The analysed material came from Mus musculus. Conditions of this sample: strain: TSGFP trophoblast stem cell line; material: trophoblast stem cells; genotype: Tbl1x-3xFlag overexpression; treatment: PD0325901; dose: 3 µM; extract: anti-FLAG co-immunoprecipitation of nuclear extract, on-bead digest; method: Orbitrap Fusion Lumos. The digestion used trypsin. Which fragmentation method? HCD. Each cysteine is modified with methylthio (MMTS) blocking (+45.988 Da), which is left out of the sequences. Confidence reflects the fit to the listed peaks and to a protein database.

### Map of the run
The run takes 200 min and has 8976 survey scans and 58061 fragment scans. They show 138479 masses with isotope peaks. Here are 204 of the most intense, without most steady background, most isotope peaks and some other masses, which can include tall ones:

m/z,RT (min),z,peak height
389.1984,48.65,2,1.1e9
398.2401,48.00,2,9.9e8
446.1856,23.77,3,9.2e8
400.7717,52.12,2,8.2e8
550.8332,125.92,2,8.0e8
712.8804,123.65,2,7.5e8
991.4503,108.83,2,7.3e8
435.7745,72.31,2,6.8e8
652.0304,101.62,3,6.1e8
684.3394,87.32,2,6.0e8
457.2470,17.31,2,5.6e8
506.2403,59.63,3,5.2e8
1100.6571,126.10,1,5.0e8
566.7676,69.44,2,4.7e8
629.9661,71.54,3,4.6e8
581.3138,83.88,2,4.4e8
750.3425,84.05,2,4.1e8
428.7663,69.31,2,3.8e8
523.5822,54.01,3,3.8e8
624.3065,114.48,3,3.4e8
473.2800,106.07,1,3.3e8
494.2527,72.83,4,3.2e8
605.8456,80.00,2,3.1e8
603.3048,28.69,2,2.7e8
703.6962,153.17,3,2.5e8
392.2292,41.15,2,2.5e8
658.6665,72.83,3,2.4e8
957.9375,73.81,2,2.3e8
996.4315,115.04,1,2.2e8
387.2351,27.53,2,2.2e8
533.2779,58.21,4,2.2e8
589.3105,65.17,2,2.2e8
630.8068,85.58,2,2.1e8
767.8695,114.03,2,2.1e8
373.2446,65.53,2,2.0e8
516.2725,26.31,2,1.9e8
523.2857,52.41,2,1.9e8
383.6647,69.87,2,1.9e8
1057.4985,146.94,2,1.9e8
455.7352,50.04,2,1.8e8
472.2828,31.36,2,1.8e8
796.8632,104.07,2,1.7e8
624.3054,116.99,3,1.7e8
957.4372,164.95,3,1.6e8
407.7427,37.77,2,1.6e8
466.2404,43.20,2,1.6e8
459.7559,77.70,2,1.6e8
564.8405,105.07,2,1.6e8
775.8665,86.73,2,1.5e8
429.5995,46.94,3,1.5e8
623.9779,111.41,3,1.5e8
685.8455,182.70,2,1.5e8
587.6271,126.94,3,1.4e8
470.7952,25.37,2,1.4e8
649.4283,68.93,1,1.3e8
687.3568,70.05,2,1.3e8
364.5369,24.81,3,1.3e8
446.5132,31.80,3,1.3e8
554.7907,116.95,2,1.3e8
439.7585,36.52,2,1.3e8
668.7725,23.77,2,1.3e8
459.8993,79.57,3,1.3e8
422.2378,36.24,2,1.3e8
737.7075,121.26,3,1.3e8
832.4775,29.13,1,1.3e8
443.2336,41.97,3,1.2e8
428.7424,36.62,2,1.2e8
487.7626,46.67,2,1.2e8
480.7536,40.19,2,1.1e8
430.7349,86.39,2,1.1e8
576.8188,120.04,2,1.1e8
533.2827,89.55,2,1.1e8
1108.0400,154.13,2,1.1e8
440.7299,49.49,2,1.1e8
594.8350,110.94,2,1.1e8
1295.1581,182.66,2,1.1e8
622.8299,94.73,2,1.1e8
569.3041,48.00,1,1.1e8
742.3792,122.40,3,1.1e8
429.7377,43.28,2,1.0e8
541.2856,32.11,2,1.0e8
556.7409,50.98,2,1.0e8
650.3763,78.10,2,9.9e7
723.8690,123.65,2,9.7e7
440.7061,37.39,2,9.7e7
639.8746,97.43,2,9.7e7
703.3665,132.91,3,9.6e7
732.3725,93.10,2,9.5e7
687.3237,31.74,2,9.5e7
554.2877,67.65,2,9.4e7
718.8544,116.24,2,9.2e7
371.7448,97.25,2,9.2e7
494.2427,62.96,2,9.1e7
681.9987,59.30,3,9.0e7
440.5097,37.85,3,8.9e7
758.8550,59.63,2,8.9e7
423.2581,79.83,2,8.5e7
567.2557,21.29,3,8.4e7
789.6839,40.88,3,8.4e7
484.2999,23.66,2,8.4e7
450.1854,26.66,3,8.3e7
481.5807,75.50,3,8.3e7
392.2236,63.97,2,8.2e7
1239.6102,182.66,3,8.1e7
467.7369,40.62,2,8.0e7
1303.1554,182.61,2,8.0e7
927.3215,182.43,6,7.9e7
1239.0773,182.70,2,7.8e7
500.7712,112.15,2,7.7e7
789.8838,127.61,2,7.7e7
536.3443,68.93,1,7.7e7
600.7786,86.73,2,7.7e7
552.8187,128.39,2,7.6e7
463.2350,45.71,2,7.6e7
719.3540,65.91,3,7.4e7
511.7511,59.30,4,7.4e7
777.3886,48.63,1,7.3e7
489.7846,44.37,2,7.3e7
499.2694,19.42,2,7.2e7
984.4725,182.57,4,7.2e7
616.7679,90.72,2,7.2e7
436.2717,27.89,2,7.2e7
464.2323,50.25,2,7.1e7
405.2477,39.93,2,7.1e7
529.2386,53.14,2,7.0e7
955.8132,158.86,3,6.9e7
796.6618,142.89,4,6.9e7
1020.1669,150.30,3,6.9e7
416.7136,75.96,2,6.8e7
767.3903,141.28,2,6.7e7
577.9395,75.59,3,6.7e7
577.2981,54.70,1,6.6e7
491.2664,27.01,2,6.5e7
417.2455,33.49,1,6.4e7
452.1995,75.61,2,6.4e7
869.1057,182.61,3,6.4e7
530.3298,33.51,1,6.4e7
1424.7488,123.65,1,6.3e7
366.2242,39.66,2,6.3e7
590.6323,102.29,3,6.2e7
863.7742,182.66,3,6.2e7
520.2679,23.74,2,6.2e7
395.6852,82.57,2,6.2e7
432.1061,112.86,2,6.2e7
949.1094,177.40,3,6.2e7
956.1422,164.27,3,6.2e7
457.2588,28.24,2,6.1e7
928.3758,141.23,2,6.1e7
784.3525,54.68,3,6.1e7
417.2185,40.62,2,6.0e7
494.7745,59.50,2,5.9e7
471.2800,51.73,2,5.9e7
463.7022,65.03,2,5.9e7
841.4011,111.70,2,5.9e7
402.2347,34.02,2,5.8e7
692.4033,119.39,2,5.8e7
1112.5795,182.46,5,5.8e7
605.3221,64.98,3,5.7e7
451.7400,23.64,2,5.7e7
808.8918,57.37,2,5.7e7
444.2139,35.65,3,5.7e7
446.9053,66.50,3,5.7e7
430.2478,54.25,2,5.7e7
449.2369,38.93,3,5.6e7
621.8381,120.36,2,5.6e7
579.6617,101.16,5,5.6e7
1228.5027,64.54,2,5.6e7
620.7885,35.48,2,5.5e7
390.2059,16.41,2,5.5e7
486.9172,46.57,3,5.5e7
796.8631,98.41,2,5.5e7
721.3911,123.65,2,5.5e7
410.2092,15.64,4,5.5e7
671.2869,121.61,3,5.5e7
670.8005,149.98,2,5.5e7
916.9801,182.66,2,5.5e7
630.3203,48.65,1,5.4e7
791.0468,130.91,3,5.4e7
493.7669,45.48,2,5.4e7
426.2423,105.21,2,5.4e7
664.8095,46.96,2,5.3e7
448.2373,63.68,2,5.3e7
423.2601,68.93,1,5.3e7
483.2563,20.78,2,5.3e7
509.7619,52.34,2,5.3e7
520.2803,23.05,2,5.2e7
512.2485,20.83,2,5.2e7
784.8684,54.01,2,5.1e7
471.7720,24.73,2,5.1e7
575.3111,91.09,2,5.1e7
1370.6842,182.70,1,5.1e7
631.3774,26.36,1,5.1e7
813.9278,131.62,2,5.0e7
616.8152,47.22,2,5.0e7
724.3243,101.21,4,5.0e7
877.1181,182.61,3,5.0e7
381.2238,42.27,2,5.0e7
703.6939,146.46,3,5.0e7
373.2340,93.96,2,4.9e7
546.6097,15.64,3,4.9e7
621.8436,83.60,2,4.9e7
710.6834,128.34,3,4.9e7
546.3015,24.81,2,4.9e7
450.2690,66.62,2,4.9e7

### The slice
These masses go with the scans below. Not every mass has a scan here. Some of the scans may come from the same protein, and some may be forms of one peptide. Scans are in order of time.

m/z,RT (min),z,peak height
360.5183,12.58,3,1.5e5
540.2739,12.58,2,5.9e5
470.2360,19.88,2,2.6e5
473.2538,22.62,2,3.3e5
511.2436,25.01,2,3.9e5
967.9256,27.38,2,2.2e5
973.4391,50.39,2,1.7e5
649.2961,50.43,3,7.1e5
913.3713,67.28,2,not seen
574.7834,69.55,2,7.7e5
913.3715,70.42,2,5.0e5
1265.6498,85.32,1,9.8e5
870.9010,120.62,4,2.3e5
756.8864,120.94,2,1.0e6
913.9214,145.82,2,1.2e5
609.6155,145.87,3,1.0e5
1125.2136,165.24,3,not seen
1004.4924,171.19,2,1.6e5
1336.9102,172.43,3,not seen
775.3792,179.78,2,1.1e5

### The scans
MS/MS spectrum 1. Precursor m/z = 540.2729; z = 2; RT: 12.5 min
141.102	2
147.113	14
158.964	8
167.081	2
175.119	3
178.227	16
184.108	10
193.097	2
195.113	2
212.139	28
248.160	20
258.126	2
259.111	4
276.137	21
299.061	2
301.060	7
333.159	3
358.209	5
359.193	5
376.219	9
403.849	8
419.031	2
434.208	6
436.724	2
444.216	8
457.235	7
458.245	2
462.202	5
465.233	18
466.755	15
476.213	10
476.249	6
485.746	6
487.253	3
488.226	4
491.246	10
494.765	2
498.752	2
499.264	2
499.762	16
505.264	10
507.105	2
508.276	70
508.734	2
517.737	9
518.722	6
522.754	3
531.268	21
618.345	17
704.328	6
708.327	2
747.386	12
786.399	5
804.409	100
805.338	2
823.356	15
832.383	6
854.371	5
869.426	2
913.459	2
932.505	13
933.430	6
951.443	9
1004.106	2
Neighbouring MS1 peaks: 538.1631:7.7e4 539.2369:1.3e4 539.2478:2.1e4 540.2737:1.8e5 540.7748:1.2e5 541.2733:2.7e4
Fragment assignments: 147.113 is y1, 248.160 is y2, 376.219 is y3, 505.264 is y4, 618.345 is y5, 747.386 is y6, 804.409 is y7, 932.505 is y8, 466.755 is y8(2+), 276.137 is b2, 333.159 is b3, 462.202 is b4, 704.328 is b6, 832.383 is b7, 933.430 is b8, 358.209 is y3-H2O, 359.193 is y3-NH3, 487.253 is y4-H2O, 786.399 is y7-H2O, 458.245 is y8-NH3(2+), 212.139 is b2-CH4SO, 258.126 is b2-H2O, 259.111 is b2-NH3, 434.208 is a4, 508.276 is parent-CH4SO(2+), 531.268 is parent-H2O(2+)
Hits:
1. M[Oxidation]KGELEQTK - 0.99
Protein: Pre-mRNA-splicing regulator WTAP (Wtap, Q9ER69)

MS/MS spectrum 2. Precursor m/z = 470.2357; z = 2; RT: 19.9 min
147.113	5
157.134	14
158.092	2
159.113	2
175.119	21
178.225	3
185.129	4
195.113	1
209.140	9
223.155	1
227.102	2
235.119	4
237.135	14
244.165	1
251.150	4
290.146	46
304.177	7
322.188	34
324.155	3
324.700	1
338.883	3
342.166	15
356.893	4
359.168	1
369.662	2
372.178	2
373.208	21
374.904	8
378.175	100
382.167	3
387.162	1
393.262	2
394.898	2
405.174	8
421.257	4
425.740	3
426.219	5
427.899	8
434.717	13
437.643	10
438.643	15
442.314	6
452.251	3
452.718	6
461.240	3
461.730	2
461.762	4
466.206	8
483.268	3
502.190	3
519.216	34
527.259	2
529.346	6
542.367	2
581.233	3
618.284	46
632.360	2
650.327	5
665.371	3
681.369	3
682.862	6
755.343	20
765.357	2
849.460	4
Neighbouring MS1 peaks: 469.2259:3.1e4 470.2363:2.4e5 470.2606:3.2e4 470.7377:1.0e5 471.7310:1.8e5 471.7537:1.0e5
Fragment assignments: nothing assigned
Hits: no reliable match

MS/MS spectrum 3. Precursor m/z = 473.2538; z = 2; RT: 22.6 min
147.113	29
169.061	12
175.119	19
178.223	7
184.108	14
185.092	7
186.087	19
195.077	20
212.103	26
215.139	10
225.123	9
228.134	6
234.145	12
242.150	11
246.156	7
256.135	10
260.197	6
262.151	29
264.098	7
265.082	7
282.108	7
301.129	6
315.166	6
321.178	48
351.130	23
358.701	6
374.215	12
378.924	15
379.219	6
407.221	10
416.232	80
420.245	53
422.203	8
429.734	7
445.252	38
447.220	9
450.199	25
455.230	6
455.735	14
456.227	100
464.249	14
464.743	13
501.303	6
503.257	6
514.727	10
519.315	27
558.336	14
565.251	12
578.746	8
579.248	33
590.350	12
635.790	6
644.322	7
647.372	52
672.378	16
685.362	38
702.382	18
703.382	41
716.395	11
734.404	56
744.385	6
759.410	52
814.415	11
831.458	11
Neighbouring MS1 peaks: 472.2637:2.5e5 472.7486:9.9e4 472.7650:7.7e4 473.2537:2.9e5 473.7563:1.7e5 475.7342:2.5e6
Fragment assignments: 147.113 is y1, 234.145 is y2, 321.178 is y3, 420.245 is y4, 519.315 is y5, 590.350 is y6, 647.372 is y7, 734.404 is y8, 831.458 is y9, 416.232 is y9(2+), 212.103 is b2, 501.303 is y5-H2O, 716.395 is y8-H2O, 358.701 is y8-H2O(2+), 195.077 is b2-NH3, 282.108 is b3-NH3, 184.108 is a2, 464.249 is parent-H2O(2+), 464.743 is parent-NH3(2+), 185.092 is internal PS, 228.134 is internal GAV, 315.166 is internal SGAV
Hits:
1. NPSGAVVSSK - 0.99
Protein: N-acetyltransferase ESCO2 (Esco2, Q8CIB9)

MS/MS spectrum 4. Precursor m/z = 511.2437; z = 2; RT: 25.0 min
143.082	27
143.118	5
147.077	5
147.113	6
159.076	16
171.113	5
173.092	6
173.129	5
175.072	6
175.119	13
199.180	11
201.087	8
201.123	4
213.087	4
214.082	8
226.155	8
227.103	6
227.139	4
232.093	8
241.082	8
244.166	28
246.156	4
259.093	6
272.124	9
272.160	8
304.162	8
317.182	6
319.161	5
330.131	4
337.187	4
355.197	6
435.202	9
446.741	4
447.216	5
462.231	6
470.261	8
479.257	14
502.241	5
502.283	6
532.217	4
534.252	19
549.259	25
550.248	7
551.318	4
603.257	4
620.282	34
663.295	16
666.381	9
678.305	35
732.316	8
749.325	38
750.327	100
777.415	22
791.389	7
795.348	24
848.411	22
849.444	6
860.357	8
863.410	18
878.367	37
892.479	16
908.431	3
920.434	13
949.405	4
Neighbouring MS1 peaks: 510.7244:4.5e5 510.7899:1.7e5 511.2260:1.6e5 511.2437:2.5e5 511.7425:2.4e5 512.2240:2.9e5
Fragment assignments: 147.113 is y1, 319.161 is y3, 447.216 is y5, 534.252 is y6, 663.295 is y7, 750.327 is y8, 863.410 is y9, 920.434 is y10, 159.076 is b2, 272.160 is b3, 732.316 is y8-H2O, 244.166 is a3, 502.241 is parent-H2O(2+)
Hits:
1. TGLSESGAGDK - 0.99
Protein: PWWP domain-containing DNA repair factor 3A (Pwwp3a, Q6DID5)
Probable co-eluting peptide: AAEEANMER/2 at m/z 510.72, with 143.082 is b2, 175.119 is y1, 272.124 is b3, 304.162 is y2, 435.202 is y3, 620.282 is y5, 749.325 is y6, 878.367 is y7, 949.405 is y8

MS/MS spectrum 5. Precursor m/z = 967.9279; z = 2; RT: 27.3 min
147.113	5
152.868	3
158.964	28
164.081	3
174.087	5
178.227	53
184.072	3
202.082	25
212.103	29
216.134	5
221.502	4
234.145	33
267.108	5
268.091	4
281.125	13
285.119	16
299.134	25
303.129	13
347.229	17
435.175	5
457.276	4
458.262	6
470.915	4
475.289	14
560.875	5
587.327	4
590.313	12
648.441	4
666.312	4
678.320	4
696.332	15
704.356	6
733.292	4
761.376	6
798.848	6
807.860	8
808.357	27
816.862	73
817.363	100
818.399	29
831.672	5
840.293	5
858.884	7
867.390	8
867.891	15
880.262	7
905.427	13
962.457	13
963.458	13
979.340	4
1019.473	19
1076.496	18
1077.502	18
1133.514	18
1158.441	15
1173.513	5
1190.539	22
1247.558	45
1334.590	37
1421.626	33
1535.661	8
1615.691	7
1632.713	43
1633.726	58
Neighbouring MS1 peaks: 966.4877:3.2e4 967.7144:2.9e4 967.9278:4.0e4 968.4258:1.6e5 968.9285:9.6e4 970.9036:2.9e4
Fragment assignments: 147.113 is y1, 234.145 is y2, 347.229 is y3, 475.289 is y4, 590.313 is y5, 704.356 is y6, 761.376 is y7, 818.399 is y8, 905.427 is y9, 962.457 is y10, 1019.473 is y11, 1076.496 is y12, 1133.514 is y13, 1190.539 is y14, 1247.558 is y15, 1334.590 is y16, 1421.626 is y17, 1535.661 is y18, 1632.713 is y19, 816.862 is y19(2+), 867.390 is y20(2+), 202.082 is b2, 303.129 is b3, 216.134 is y2-H2O, 457.276 is y4-H2O, 458.262 is y4-NH3, 1173.513 is y14-NH3, 1615.691 is y19-NH3, 807.860 is y19-H2O(2+), 808.357 is y19-NH3(2+), 184.072 is b2-H2O, 285.119 is b3-H2O, 174.087 is a2, 212.103 is internal PN, 281.125 is internal PNS-H2O, 299.134 is internal PNS, 817.363 is y19(2+) iso1, 867.891 is y20(2+) iso1, 963.458 is y10 iso1, 1077.502 is y12 iso1, 1633.726 is y19 iso1
Hits:
1. NSTPNSSGGGGGGSGGNDQLSK - 0.99
Protein: RNA-binding motif, single-stranded-interacting protein 2 (Rbms2, Q8VC70)

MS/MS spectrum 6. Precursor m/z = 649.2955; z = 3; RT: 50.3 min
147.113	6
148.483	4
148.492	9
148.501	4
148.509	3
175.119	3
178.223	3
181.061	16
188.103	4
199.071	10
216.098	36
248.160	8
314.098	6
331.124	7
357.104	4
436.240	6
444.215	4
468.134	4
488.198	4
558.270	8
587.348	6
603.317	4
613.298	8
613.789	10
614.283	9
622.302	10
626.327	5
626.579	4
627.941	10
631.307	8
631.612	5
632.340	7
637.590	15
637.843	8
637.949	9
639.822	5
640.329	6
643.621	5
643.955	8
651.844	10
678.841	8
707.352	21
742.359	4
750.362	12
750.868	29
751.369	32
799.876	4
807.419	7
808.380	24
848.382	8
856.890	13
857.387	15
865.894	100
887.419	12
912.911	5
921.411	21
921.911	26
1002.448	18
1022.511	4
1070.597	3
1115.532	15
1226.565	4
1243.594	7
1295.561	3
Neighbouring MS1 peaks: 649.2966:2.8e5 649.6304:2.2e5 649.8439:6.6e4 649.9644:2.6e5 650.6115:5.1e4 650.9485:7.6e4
Fragment assignments: 147.113 is y1, 248.160 is y2, 436.240 is y4, 750.362 is y7, 887.419 is y8, 444.215 is y8(2+), 1002.448 is y9, 1115.532 is y10, 558.270 is y10(2+), 1243.594 is y11, 622.302 is y11(2+), 678.841 is y12(2+), 707.352 is y13(2+), 750.868 is y14(2+), 808.380 is y15(2+), 865.894 is y16(2+), 216.098 is b2, 331.124 is b3, 1226.565 is y11-NH3, 613.298 is y11-H2O(2+), 613.789 is y11-NH3(2+), 742.359 is y14-NH3(2+), 799.876 is y15-NH3(2+), 856.890 is y16-H2O(2+), 857.387 is y16-NH3(2+), 921.411 is y17-NH3(2+), 199.071 is b2-NH3, 314.098 is b3-NH3, 188.103 is a2, 643.621 is parent-NH3(3+), 643.955 is parent-NH3(3+) iso1, 751.369 is y14(2+) iso1, 921.911 is y17-NH3(2+) iso1
Hits:
1. SQDDSGLQLDHGQESTTK - 0.99
Protein: PWWP domain-containing DNA repair factor 3A (Pwwp3a, Q6DID5)

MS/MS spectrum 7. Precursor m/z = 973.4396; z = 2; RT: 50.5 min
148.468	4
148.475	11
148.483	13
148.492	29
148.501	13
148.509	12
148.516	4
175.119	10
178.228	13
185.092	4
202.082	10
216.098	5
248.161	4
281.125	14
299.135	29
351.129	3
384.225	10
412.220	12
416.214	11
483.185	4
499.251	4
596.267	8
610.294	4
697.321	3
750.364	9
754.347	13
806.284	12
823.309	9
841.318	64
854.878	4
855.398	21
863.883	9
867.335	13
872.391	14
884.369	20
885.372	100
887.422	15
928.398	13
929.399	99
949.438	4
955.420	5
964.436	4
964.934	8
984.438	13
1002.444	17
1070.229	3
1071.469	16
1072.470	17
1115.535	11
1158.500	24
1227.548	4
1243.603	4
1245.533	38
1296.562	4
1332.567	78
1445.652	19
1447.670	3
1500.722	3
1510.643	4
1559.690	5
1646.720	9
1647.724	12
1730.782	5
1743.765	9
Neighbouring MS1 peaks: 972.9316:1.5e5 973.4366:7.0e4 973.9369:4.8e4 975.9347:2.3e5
The same neutral mass as scan 6, in a different charge state and at about the same time. The peaks in common include that scan's b2, y2, y7, y8, y9, y10 and y11.
Fragment assignments: 248.161 is y2, 750.364 is y7, 887.422 is y8, 1002.444 is y9, 1115.535 is y10, 1243.603 is y11, 1500.722 is y14, 1730.782 is y16, 216.098 is b2, 1510.643 is b14, 984.438 is y9-H2O, 964.436 is parent-H2O(2+), 964.934 is parent-NH3(2+)
Hits:
1. SQDDSGLQLDHGQESTTK - 0.90
Protein: PWWP domain-containing DNA repair factor 3A (Pwwp3a, Q6DID5)
Probable co-eluting peptide: NSPSNLSSSSETGSGGGTYR/2 at m/z 972.93, with 175.119 is y1, 202.082 is b2, 299.135 is b3, 610.294 is y6, 754.347 is y8, 855.398 is y9, 1071.469 is y11, 1158.500 is y12, 1245.533 is y13, 1332.567 is y14, 1445.652 is y15, 1559.690 is y16, 1646.720 is y17

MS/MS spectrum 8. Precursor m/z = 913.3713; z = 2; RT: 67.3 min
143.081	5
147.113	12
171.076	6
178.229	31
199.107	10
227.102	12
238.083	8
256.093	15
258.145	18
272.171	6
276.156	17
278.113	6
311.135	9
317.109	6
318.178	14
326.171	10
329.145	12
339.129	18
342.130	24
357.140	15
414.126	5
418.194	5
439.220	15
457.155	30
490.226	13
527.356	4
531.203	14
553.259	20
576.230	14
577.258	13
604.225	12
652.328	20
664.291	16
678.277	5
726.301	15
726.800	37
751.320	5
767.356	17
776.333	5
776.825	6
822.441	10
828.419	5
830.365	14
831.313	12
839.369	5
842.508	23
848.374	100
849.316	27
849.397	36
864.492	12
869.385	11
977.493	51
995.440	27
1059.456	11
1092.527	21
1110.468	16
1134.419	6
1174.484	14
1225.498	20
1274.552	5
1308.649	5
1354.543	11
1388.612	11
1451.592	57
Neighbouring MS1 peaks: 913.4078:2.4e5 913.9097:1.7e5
Fragment assignments: 147.113 is y1, 318.178 is y3, 490.226 is y5, 577.258 is y6, 664.291 is y7, 751.320 is y8, 848.374 is y9, 995.440 is y10, 1110.468 is y11, 1225.498 is y12, 1354.543 is y13, 1451.592 is y14, 726.301 is y14(2+), 776.825 is y15(2+), 830.365 is y9-H2O, 256.093 is b3-H2O, 357.140 is b4-H2O, 317.109 is internal SGN[Deamidated]G, 342.130 is internal PED, 457.155 is internal PEDD, 531.203 is internal PSSSGN[Deamidated], 604.225 is internal PEDDF
Hits:
1. EGSTPEDDFPSSSGN[Deamidated]GNK - 0.95
Protein: Pre-mRNA-splicing regulator WTAP (Wtap, Q9ER69)

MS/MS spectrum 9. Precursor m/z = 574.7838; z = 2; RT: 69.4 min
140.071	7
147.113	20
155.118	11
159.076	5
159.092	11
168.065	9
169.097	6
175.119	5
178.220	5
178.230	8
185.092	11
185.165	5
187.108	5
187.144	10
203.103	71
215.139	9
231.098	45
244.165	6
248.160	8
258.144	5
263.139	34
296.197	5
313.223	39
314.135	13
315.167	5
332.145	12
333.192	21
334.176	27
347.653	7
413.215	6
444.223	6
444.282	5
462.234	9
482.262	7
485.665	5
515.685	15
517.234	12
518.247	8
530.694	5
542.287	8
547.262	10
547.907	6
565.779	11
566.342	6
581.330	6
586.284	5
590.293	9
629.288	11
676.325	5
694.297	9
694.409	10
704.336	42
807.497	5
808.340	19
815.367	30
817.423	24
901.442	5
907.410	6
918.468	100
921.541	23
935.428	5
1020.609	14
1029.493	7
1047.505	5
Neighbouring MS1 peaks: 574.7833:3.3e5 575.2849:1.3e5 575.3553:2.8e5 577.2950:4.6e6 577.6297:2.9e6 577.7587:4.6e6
Fragment assignments: 147.113 is y1, 333.192 is y2, 462.234 is y3, 590.293 is y4, 704.336 is y5, 817.423 is y6, 918.468 is y7, 1047.505 is y8, 231.098 is b2, 332.145 is b3, 444.223 is y3-H2O, 901.442 is y7-NH3, 1029.493 is y8-H2O, 314.135 is b3-H2O, 203.103 is a2, 565.779 is parent-H2O(2+), 187.144 is internal TL-CO, 215.139 is internal TL, 159.092 is immonium W
Hits:
1. TETLNQEWK - 0.99
Protein: Histone-lysine N-methyltransferase EZH2 (Ezh2, Q61188)
Probable co-eluting peptide: KVNIIVYATK/2 at m/z 574.86, with 248.160 is y2, 482.262 is y4, 581.330 is y5, 694.409 is y6, 807.497 is y7, 921.541 is y8, 1020.609 is y9

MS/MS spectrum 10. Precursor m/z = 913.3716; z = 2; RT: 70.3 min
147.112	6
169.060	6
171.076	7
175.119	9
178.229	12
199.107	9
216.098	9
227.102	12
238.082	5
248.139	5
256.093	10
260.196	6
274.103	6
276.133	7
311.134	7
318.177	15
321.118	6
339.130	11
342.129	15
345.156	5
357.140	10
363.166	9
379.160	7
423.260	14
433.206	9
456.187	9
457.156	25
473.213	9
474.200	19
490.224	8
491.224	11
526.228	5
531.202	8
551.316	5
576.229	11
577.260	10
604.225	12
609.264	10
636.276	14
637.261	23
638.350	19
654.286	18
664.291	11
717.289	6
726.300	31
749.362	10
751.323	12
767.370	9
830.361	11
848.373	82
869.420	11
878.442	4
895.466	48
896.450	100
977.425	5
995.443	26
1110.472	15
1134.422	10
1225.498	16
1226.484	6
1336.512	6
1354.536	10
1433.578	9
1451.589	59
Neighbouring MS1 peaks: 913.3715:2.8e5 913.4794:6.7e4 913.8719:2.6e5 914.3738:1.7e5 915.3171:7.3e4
The same precursor as scan 8, but 3 min later. The peaks in common include scan 8's y8, y9, y10, y11, y12, y13, y14 and y14(2+).
Fragment assignments: 147.112 is y1, 318.177 is y3, 433.206 is y4, 490.224 is y5, 577.260 is y6, 664.291 is y7, 751.323 is y8, 848.373 is y9, 995.443 is y10, 1110.472 is y11, 1225.498 is y12, 1354.536 is y13, 1451.589 is y14, 726.300 is y14(2+), 274.103 is b3, 1336.512 is b13, 830.361 is y9-H2O, 977.425 is y10-H2O, 1433.578 is y14-H2O, 717.289 is y14-H2O(2+), 169.060 is b2-H2O, 256.093 is b3-H2O, 357.140 is b4-H2O, 199.107 is internal TP, 227.102 is internal PE, 342.129 is internal PED, 457.156 is internal PEDD, 531.202 is internal PSSSGN[Deamidated], 604.225 is internal PEDDF
Hits:
1. EGSTPEDDFPSSSGN[Deamidated]GNK - 0.98
Protein: Pre-mRNA-splicing regulator WTAP (Wtap, Q9ER69)

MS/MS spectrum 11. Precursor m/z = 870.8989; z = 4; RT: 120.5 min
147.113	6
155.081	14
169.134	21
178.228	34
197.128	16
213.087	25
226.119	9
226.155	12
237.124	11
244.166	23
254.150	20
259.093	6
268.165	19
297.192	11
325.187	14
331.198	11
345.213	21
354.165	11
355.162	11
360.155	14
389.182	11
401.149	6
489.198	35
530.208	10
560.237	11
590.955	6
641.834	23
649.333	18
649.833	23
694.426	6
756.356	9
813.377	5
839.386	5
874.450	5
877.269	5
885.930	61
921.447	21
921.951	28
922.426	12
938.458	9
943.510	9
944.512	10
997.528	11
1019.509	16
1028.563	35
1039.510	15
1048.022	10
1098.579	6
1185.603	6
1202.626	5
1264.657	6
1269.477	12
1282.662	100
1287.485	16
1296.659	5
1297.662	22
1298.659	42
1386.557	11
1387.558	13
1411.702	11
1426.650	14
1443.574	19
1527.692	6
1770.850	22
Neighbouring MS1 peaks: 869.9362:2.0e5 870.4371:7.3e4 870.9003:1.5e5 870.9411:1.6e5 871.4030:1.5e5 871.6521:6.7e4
Fragment assignments: 147.113 is y1, 244.166 is y2, 345.213 is y3, 694.426 is y6, 997.528 is y9, 1098.579 is y10, 1185.603 is y11, 1282.662 is y12, 641.834 is y12(2+), 1411.702 is y13, 1770.850 is y16, 885.930 is y16(2+), 590.955 is y16(3+), 921.447 is y17(2+), 1019.509 is y19(2+), 1048.022 is y20(2+), 1287.485 is b11, 1386.557 is b12, 1443.574 is b13, 226.155 is y2-H2O, 1264.657 is y12-H2O, 1039.510 is y20-NH3(2+), 1269.477 is b11-H2O, 237.124 is a2, 155.081 is internal GP, 169.134 is internal PV-CO, 197.128 is internal PV, 213.087 is internal PD, 254.150 is internal VGP, 268.165 is internal PVA, 325.187 is internal GPVA, 360.155 is internal PDF, 489.198 is internal PDFE, 530.208 is internal PSTED, 921.951 is y17(2+) iso1, 1387.558 is b12 iso1
Hits:
1. TYKPSTEDCESVGPVAPDFEPSTSTDHLVTPK - 0.90
Protein: Mediator of DNA damage checkpoint protein 1 (Mdc1, Q5PSV9)

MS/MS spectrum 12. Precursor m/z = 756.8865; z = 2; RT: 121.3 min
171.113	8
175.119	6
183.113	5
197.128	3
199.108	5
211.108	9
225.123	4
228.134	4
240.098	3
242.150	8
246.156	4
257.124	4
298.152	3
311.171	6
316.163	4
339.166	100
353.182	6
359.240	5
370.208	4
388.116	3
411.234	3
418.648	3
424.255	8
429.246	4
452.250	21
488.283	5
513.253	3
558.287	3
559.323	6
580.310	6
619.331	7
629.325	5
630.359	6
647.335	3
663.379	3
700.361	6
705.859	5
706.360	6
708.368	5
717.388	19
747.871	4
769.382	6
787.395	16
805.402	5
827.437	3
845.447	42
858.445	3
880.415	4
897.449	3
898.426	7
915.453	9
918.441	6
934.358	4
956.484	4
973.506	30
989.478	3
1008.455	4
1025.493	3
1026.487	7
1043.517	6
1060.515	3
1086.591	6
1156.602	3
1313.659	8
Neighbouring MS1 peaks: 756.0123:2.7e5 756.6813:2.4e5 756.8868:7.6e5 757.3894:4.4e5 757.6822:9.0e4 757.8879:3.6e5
Fragment assignments: 619.331 is y5, 918.441 is y8, 989.478 is y9, 1060.515 is y10, 1313.659 is y13, 705.859 is y14(2+), 199.108 is b2, 353.182 is b4, 452.250 is b5, 171.113 is a2, 424.255 is a5, 747.871 is parent-NH3(2+), 706.360 is y14(2+) iso1
Hits:
1. TPPGVAAPSDPLLCK selected as M+1 - 0.85
Protein: RNA-binding motif, single-stranded-interacting protein 2 (Rbms2, Q8VC70)

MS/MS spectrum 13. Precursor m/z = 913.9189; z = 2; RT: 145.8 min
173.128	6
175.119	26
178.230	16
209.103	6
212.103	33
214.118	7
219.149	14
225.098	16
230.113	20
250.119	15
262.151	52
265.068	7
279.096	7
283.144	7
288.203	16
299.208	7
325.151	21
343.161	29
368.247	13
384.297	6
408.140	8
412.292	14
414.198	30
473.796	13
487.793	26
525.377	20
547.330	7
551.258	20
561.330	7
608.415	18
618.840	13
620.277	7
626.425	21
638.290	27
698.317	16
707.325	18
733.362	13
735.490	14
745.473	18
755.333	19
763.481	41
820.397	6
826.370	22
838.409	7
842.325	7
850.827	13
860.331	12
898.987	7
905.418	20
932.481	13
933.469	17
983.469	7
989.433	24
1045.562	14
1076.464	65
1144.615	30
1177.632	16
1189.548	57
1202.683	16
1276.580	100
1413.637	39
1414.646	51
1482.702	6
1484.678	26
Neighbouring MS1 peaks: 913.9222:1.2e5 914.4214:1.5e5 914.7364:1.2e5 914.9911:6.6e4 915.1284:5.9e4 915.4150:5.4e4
Fragment assignments: 175.119 is y1, 288.203 is y2, 698.317 is y5, 755.333 is y6, 826.370 is y7, 989.433 is y8, 1076.464 is y9, 1189.548 is y10, 1276.580 is y11, 1413.637 is y12, 707.325 is y12(2+), 1484.678 is y13, 343.161 is b3, 414.198 is b4, 551.258 is b5, 638.290 is b6, 838.409 is b8, 325.151 is b3-H2O, 620.277 is b6-H2O, 733.362 is b7-H2O, 820.397 is b8-H2O, 209.103 is internal AH, 212.103 is internal TQ-H2O, 225.098 is internal HS, 230.113 is internal TQ, 1414.646 is y12 iso1
Hits:
1. [Acetyl]-ATQAHSLSYAGCNFLR - 0.99
Protein: RNA 3'-terminal phosphate cyclase-like protein (Rcl1, Q9JJT0)

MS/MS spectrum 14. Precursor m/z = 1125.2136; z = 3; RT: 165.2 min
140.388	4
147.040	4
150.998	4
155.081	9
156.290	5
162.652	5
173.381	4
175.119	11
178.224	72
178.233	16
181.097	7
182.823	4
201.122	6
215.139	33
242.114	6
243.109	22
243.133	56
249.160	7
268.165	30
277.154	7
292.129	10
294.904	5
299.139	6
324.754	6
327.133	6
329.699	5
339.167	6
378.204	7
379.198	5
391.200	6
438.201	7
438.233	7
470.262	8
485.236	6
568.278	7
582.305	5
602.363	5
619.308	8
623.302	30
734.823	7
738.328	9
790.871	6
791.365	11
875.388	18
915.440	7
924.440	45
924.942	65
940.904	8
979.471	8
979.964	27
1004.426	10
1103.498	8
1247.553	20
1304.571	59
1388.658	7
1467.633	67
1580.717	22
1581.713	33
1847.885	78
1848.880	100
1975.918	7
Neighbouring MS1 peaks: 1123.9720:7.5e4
Fragment assignments: 175.119 is y1, 623.302 is y5, 738.328 is y6, 875.388 is y7, 438.201 is y7(2+), 1004.426 is y8, 1103.498 is y9, 1247.553 is y11, 1304.571 is y12, 1467.633 is y13, 1580.717 is y14, 790.871 is y14(2+), 1847.885 is y17, 924.440 is y17(2+), 1975.918 is y18, 243.133 is b2, 470.262 is b4, 915.440 is y17-H2O(2+), 979.471 is y18-H2O(2+), 979.964 is y18-NH3(2+), 215.139 is a2, 155.081 is internal PG, 243.109 is internal NQ, 249.160 is internal LY-CO, 268.165 is internal PGL, 277.154 is internal LY, 292.129 is internal YQ, 299.139 is internal YY-CO, 327.133 is internal YY, 378.204 is internal TLY, 391.200 is internal LYGG, 485.236 is internal EINQ, 568.278 is internal LYYQ, 924.942 is y17(2+) iso1, 1581.713 is y14 iso1, 1848.880 is y17 iso1
Hits:
1. IEINQTGTTLYYQPGLLYGGSVEHDCSVLR selected as M+1 - 0.90
Protein: RNA 3'-terminal phosphate cyclase-like protein (Rcl1, Q9JJT0)

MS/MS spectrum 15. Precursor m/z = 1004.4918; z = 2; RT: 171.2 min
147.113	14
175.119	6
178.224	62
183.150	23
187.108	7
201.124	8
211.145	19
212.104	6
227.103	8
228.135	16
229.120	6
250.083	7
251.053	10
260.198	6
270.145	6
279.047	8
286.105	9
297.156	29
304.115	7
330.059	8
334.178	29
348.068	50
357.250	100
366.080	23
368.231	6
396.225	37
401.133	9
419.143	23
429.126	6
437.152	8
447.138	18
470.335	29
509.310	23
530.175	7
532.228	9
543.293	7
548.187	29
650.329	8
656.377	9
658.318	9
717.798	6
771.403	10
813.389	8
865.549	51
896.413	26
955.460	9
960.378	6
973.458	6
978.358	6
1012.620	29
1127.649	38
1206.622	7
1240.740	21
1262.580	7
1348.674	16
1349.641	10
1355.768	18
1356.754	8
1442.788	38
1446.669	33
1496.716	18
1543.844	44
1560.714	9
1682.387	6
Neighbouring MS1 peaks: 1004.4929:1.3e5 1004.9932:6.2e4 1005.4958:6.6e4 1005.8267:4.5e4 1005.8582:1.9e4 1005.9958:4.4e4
Fragment assignments: 147.113 is y1, 260.198 is y2, 357.250 is y3, 470.335 is y4, 865.549 is y8, 1012.620 is y9, 1127.649 is y10, 1240.740 is y11, 1355.768 is y12, 1442.788 is y13, 1543.844 is y14, 279.047 is b2, 366.080 is b3, 348.068 is b3-H2O, 447.138 is b4-H2O, 548.187 is b5-H2O, 978.358 is b9-H2O, 251.053 is a2, 183.150 is internal IP-CO, 187.108 is internal SV, 201.124 is internal VT, 211.145 is internal IP, 228.135 is internal QV, 229.120 is internal DL, 286.105 is internal TSD-H2O, 297.156 is internal PAQ, 304.115 is internal TSD, 396.225 is internal PAQV, 437.152 is internal CSVT, 509.310 is internal PAQVI
Hits:
1. ECSVTSDLDFPAQVIPLK - 0.99
Protein: Histone-lysine N-methyltransferase EZH2 (Ezh2, Q61188)

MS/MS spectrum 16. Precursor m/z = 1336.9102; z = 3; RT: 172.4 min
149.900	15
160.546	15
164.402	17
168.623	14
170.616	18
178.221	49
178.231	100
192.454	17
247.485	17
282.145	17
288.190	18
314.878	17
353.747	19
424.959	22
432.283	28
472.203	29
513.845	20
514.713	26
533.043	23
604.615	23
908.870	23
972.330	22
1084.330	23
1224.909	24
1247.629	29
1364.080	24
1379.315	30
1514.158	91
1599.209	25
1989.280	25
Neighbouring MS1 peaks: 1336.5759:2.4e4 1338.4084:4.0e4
Fragment assignments: nothing assigned
Hits: unassigned

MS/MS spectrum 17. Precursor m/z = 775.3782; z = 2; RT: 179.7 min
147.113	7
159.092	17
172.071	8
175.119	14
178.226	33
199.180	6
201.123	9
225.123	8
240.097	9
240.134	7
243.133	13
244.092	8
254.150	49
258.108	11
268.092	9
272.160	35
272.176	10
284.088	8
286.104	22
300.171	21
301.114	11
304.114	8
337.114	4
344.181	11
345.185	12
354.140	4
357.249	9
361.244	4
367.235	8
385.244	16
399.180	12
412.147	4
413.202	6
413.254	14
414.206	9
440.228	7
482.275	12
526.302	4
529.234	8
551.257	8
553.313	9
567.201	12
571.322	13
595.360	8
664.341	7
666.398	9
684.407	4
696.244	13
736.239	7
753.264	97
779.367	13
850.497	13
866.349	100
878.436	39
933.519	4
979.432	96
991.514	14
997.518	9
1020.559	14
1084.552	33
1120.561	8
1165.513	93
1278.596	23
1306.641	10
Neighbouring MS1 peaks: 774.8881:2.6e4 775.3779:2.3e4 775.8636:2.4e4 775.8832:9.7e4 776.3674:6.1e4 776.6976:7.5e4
Fragment assignments: 175.119 is y1, 567.201 is y4, 696.244 is y5, 753.264 is y6, 866.349 is y7, 979.432 is y8, 1165.513 is y9, 1278.596 is y10, 272.160 is b3, 385.244 is b4, 571.322 is b5, 684.407 is b6, 736.239 is y6-NH3, 254.150 is b3-H2O, 367.235 is b4-H2O, 553.313 is b5-H2O, 666.398 is b6-H2O, 357.249 is a4, 201.123 is internal SI, 244.092 is internal EN, 272.176 is internal LW-CO, 300.171 is internal LW, 301.114 is internal GEN, 413.254 is internal ILW, 159.092 is immonium W
Hits:
1. ASILWLIGENCER - 0.99
Protein: AP-3 complex subunit beta-1 (Ap3b1, Q9Z1T1)

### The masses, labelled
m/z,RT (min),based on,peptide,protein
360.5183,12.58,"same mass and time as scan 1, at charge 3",M[Oxidation]KGELEQTK,Wtap
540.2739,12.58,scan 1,M[Oxidation]KGELEQTK,Wtap
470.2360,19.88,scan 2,unknown,-
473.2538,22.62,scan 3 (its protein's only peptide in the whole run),NPSGAVVSSK,Esco2 (rests on one peptide)
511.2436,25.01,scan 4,TGLSESGAGDK,Pwwp3a
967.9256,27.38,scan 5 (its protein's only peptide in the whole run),NSTPNSSGGGGGGSGGNDQLSK,Rbms2 (rests on one peptide)
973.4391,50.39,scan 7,SQDDSGLQLDHGQESTTK,Pwwp3a
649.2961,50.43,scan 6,SQDDSGLQLDHGQESTTK,Pwwp3a
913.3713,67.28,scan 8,EGSTPEDDFPSSSGN[Deamidated]GNK,Wtap
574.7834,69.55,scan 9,TETLNQEWK,Ezh2
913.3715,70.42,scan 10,EGSTPEDDFPSSSGN[Deamidated]GNK,Wtap
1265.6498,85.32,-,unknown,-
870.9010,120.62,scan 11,TYKPSTEDCESVGPVAPDFEPSTSTDHLVTPK,Mdc1
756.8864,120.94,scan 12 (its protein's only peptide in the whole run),TPPGVAAPSDPLLCK selected as M+1,Rbms2 (rests on one peptide)
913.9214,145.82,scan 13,[Acetyl]-ATQAHSLSYAGCNFLR,Rcl1
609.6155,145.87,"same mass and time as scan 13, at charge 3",[Acetyl]-ATQAHSLSYAGCNFLR,Rcl1
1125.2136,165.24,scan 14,IEINQTGTTLYYQPGLLYGGSVEHDCSVLR selected as M+1,Rcl1
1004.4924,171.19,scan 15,ECSVTSDLDFPAQVIPLK,Ezh2
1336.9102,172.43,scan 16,unknown,-
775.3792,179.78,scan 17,ASILWLIGENCER,Ap3b1

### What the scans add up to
- Scans 1, 8 and 10: 2 peptides of Pre-mRNA-splicing regulator WTAP (Wtap, Q9ER69). These scans cover residues 124-132 and 295-312 of its 396 residues.
- Scans 4, 6 and 7: 2 peptides of PWWP domain-containing DNA repair factor 3A (Pwwp3a, Q6DID5). These scans cover residues 182-210 of its 682 residues.
- Scans 5 and 12: 2 peptides of RNA-binding motif, single-stranded-interacting protein 2 (Rbms2, Q8VC70). These scans cover residues 36-57 and 204-218 of its 383 residues.
- Scans 9 and 15: 2 peptides of Histone-lysine N-methyltransferase EZH2 (Ezh2, Q61188). These scans cover residues 53-61 and 82-99 of its 746 residues.
- Scans 13 and 14: 2 peptides of RNA 3'-terminal phosphate cyclase-like protein (Rcl1, Q9JJT0). These scans cover residues 2-17 and 64-93 of its 373 residues.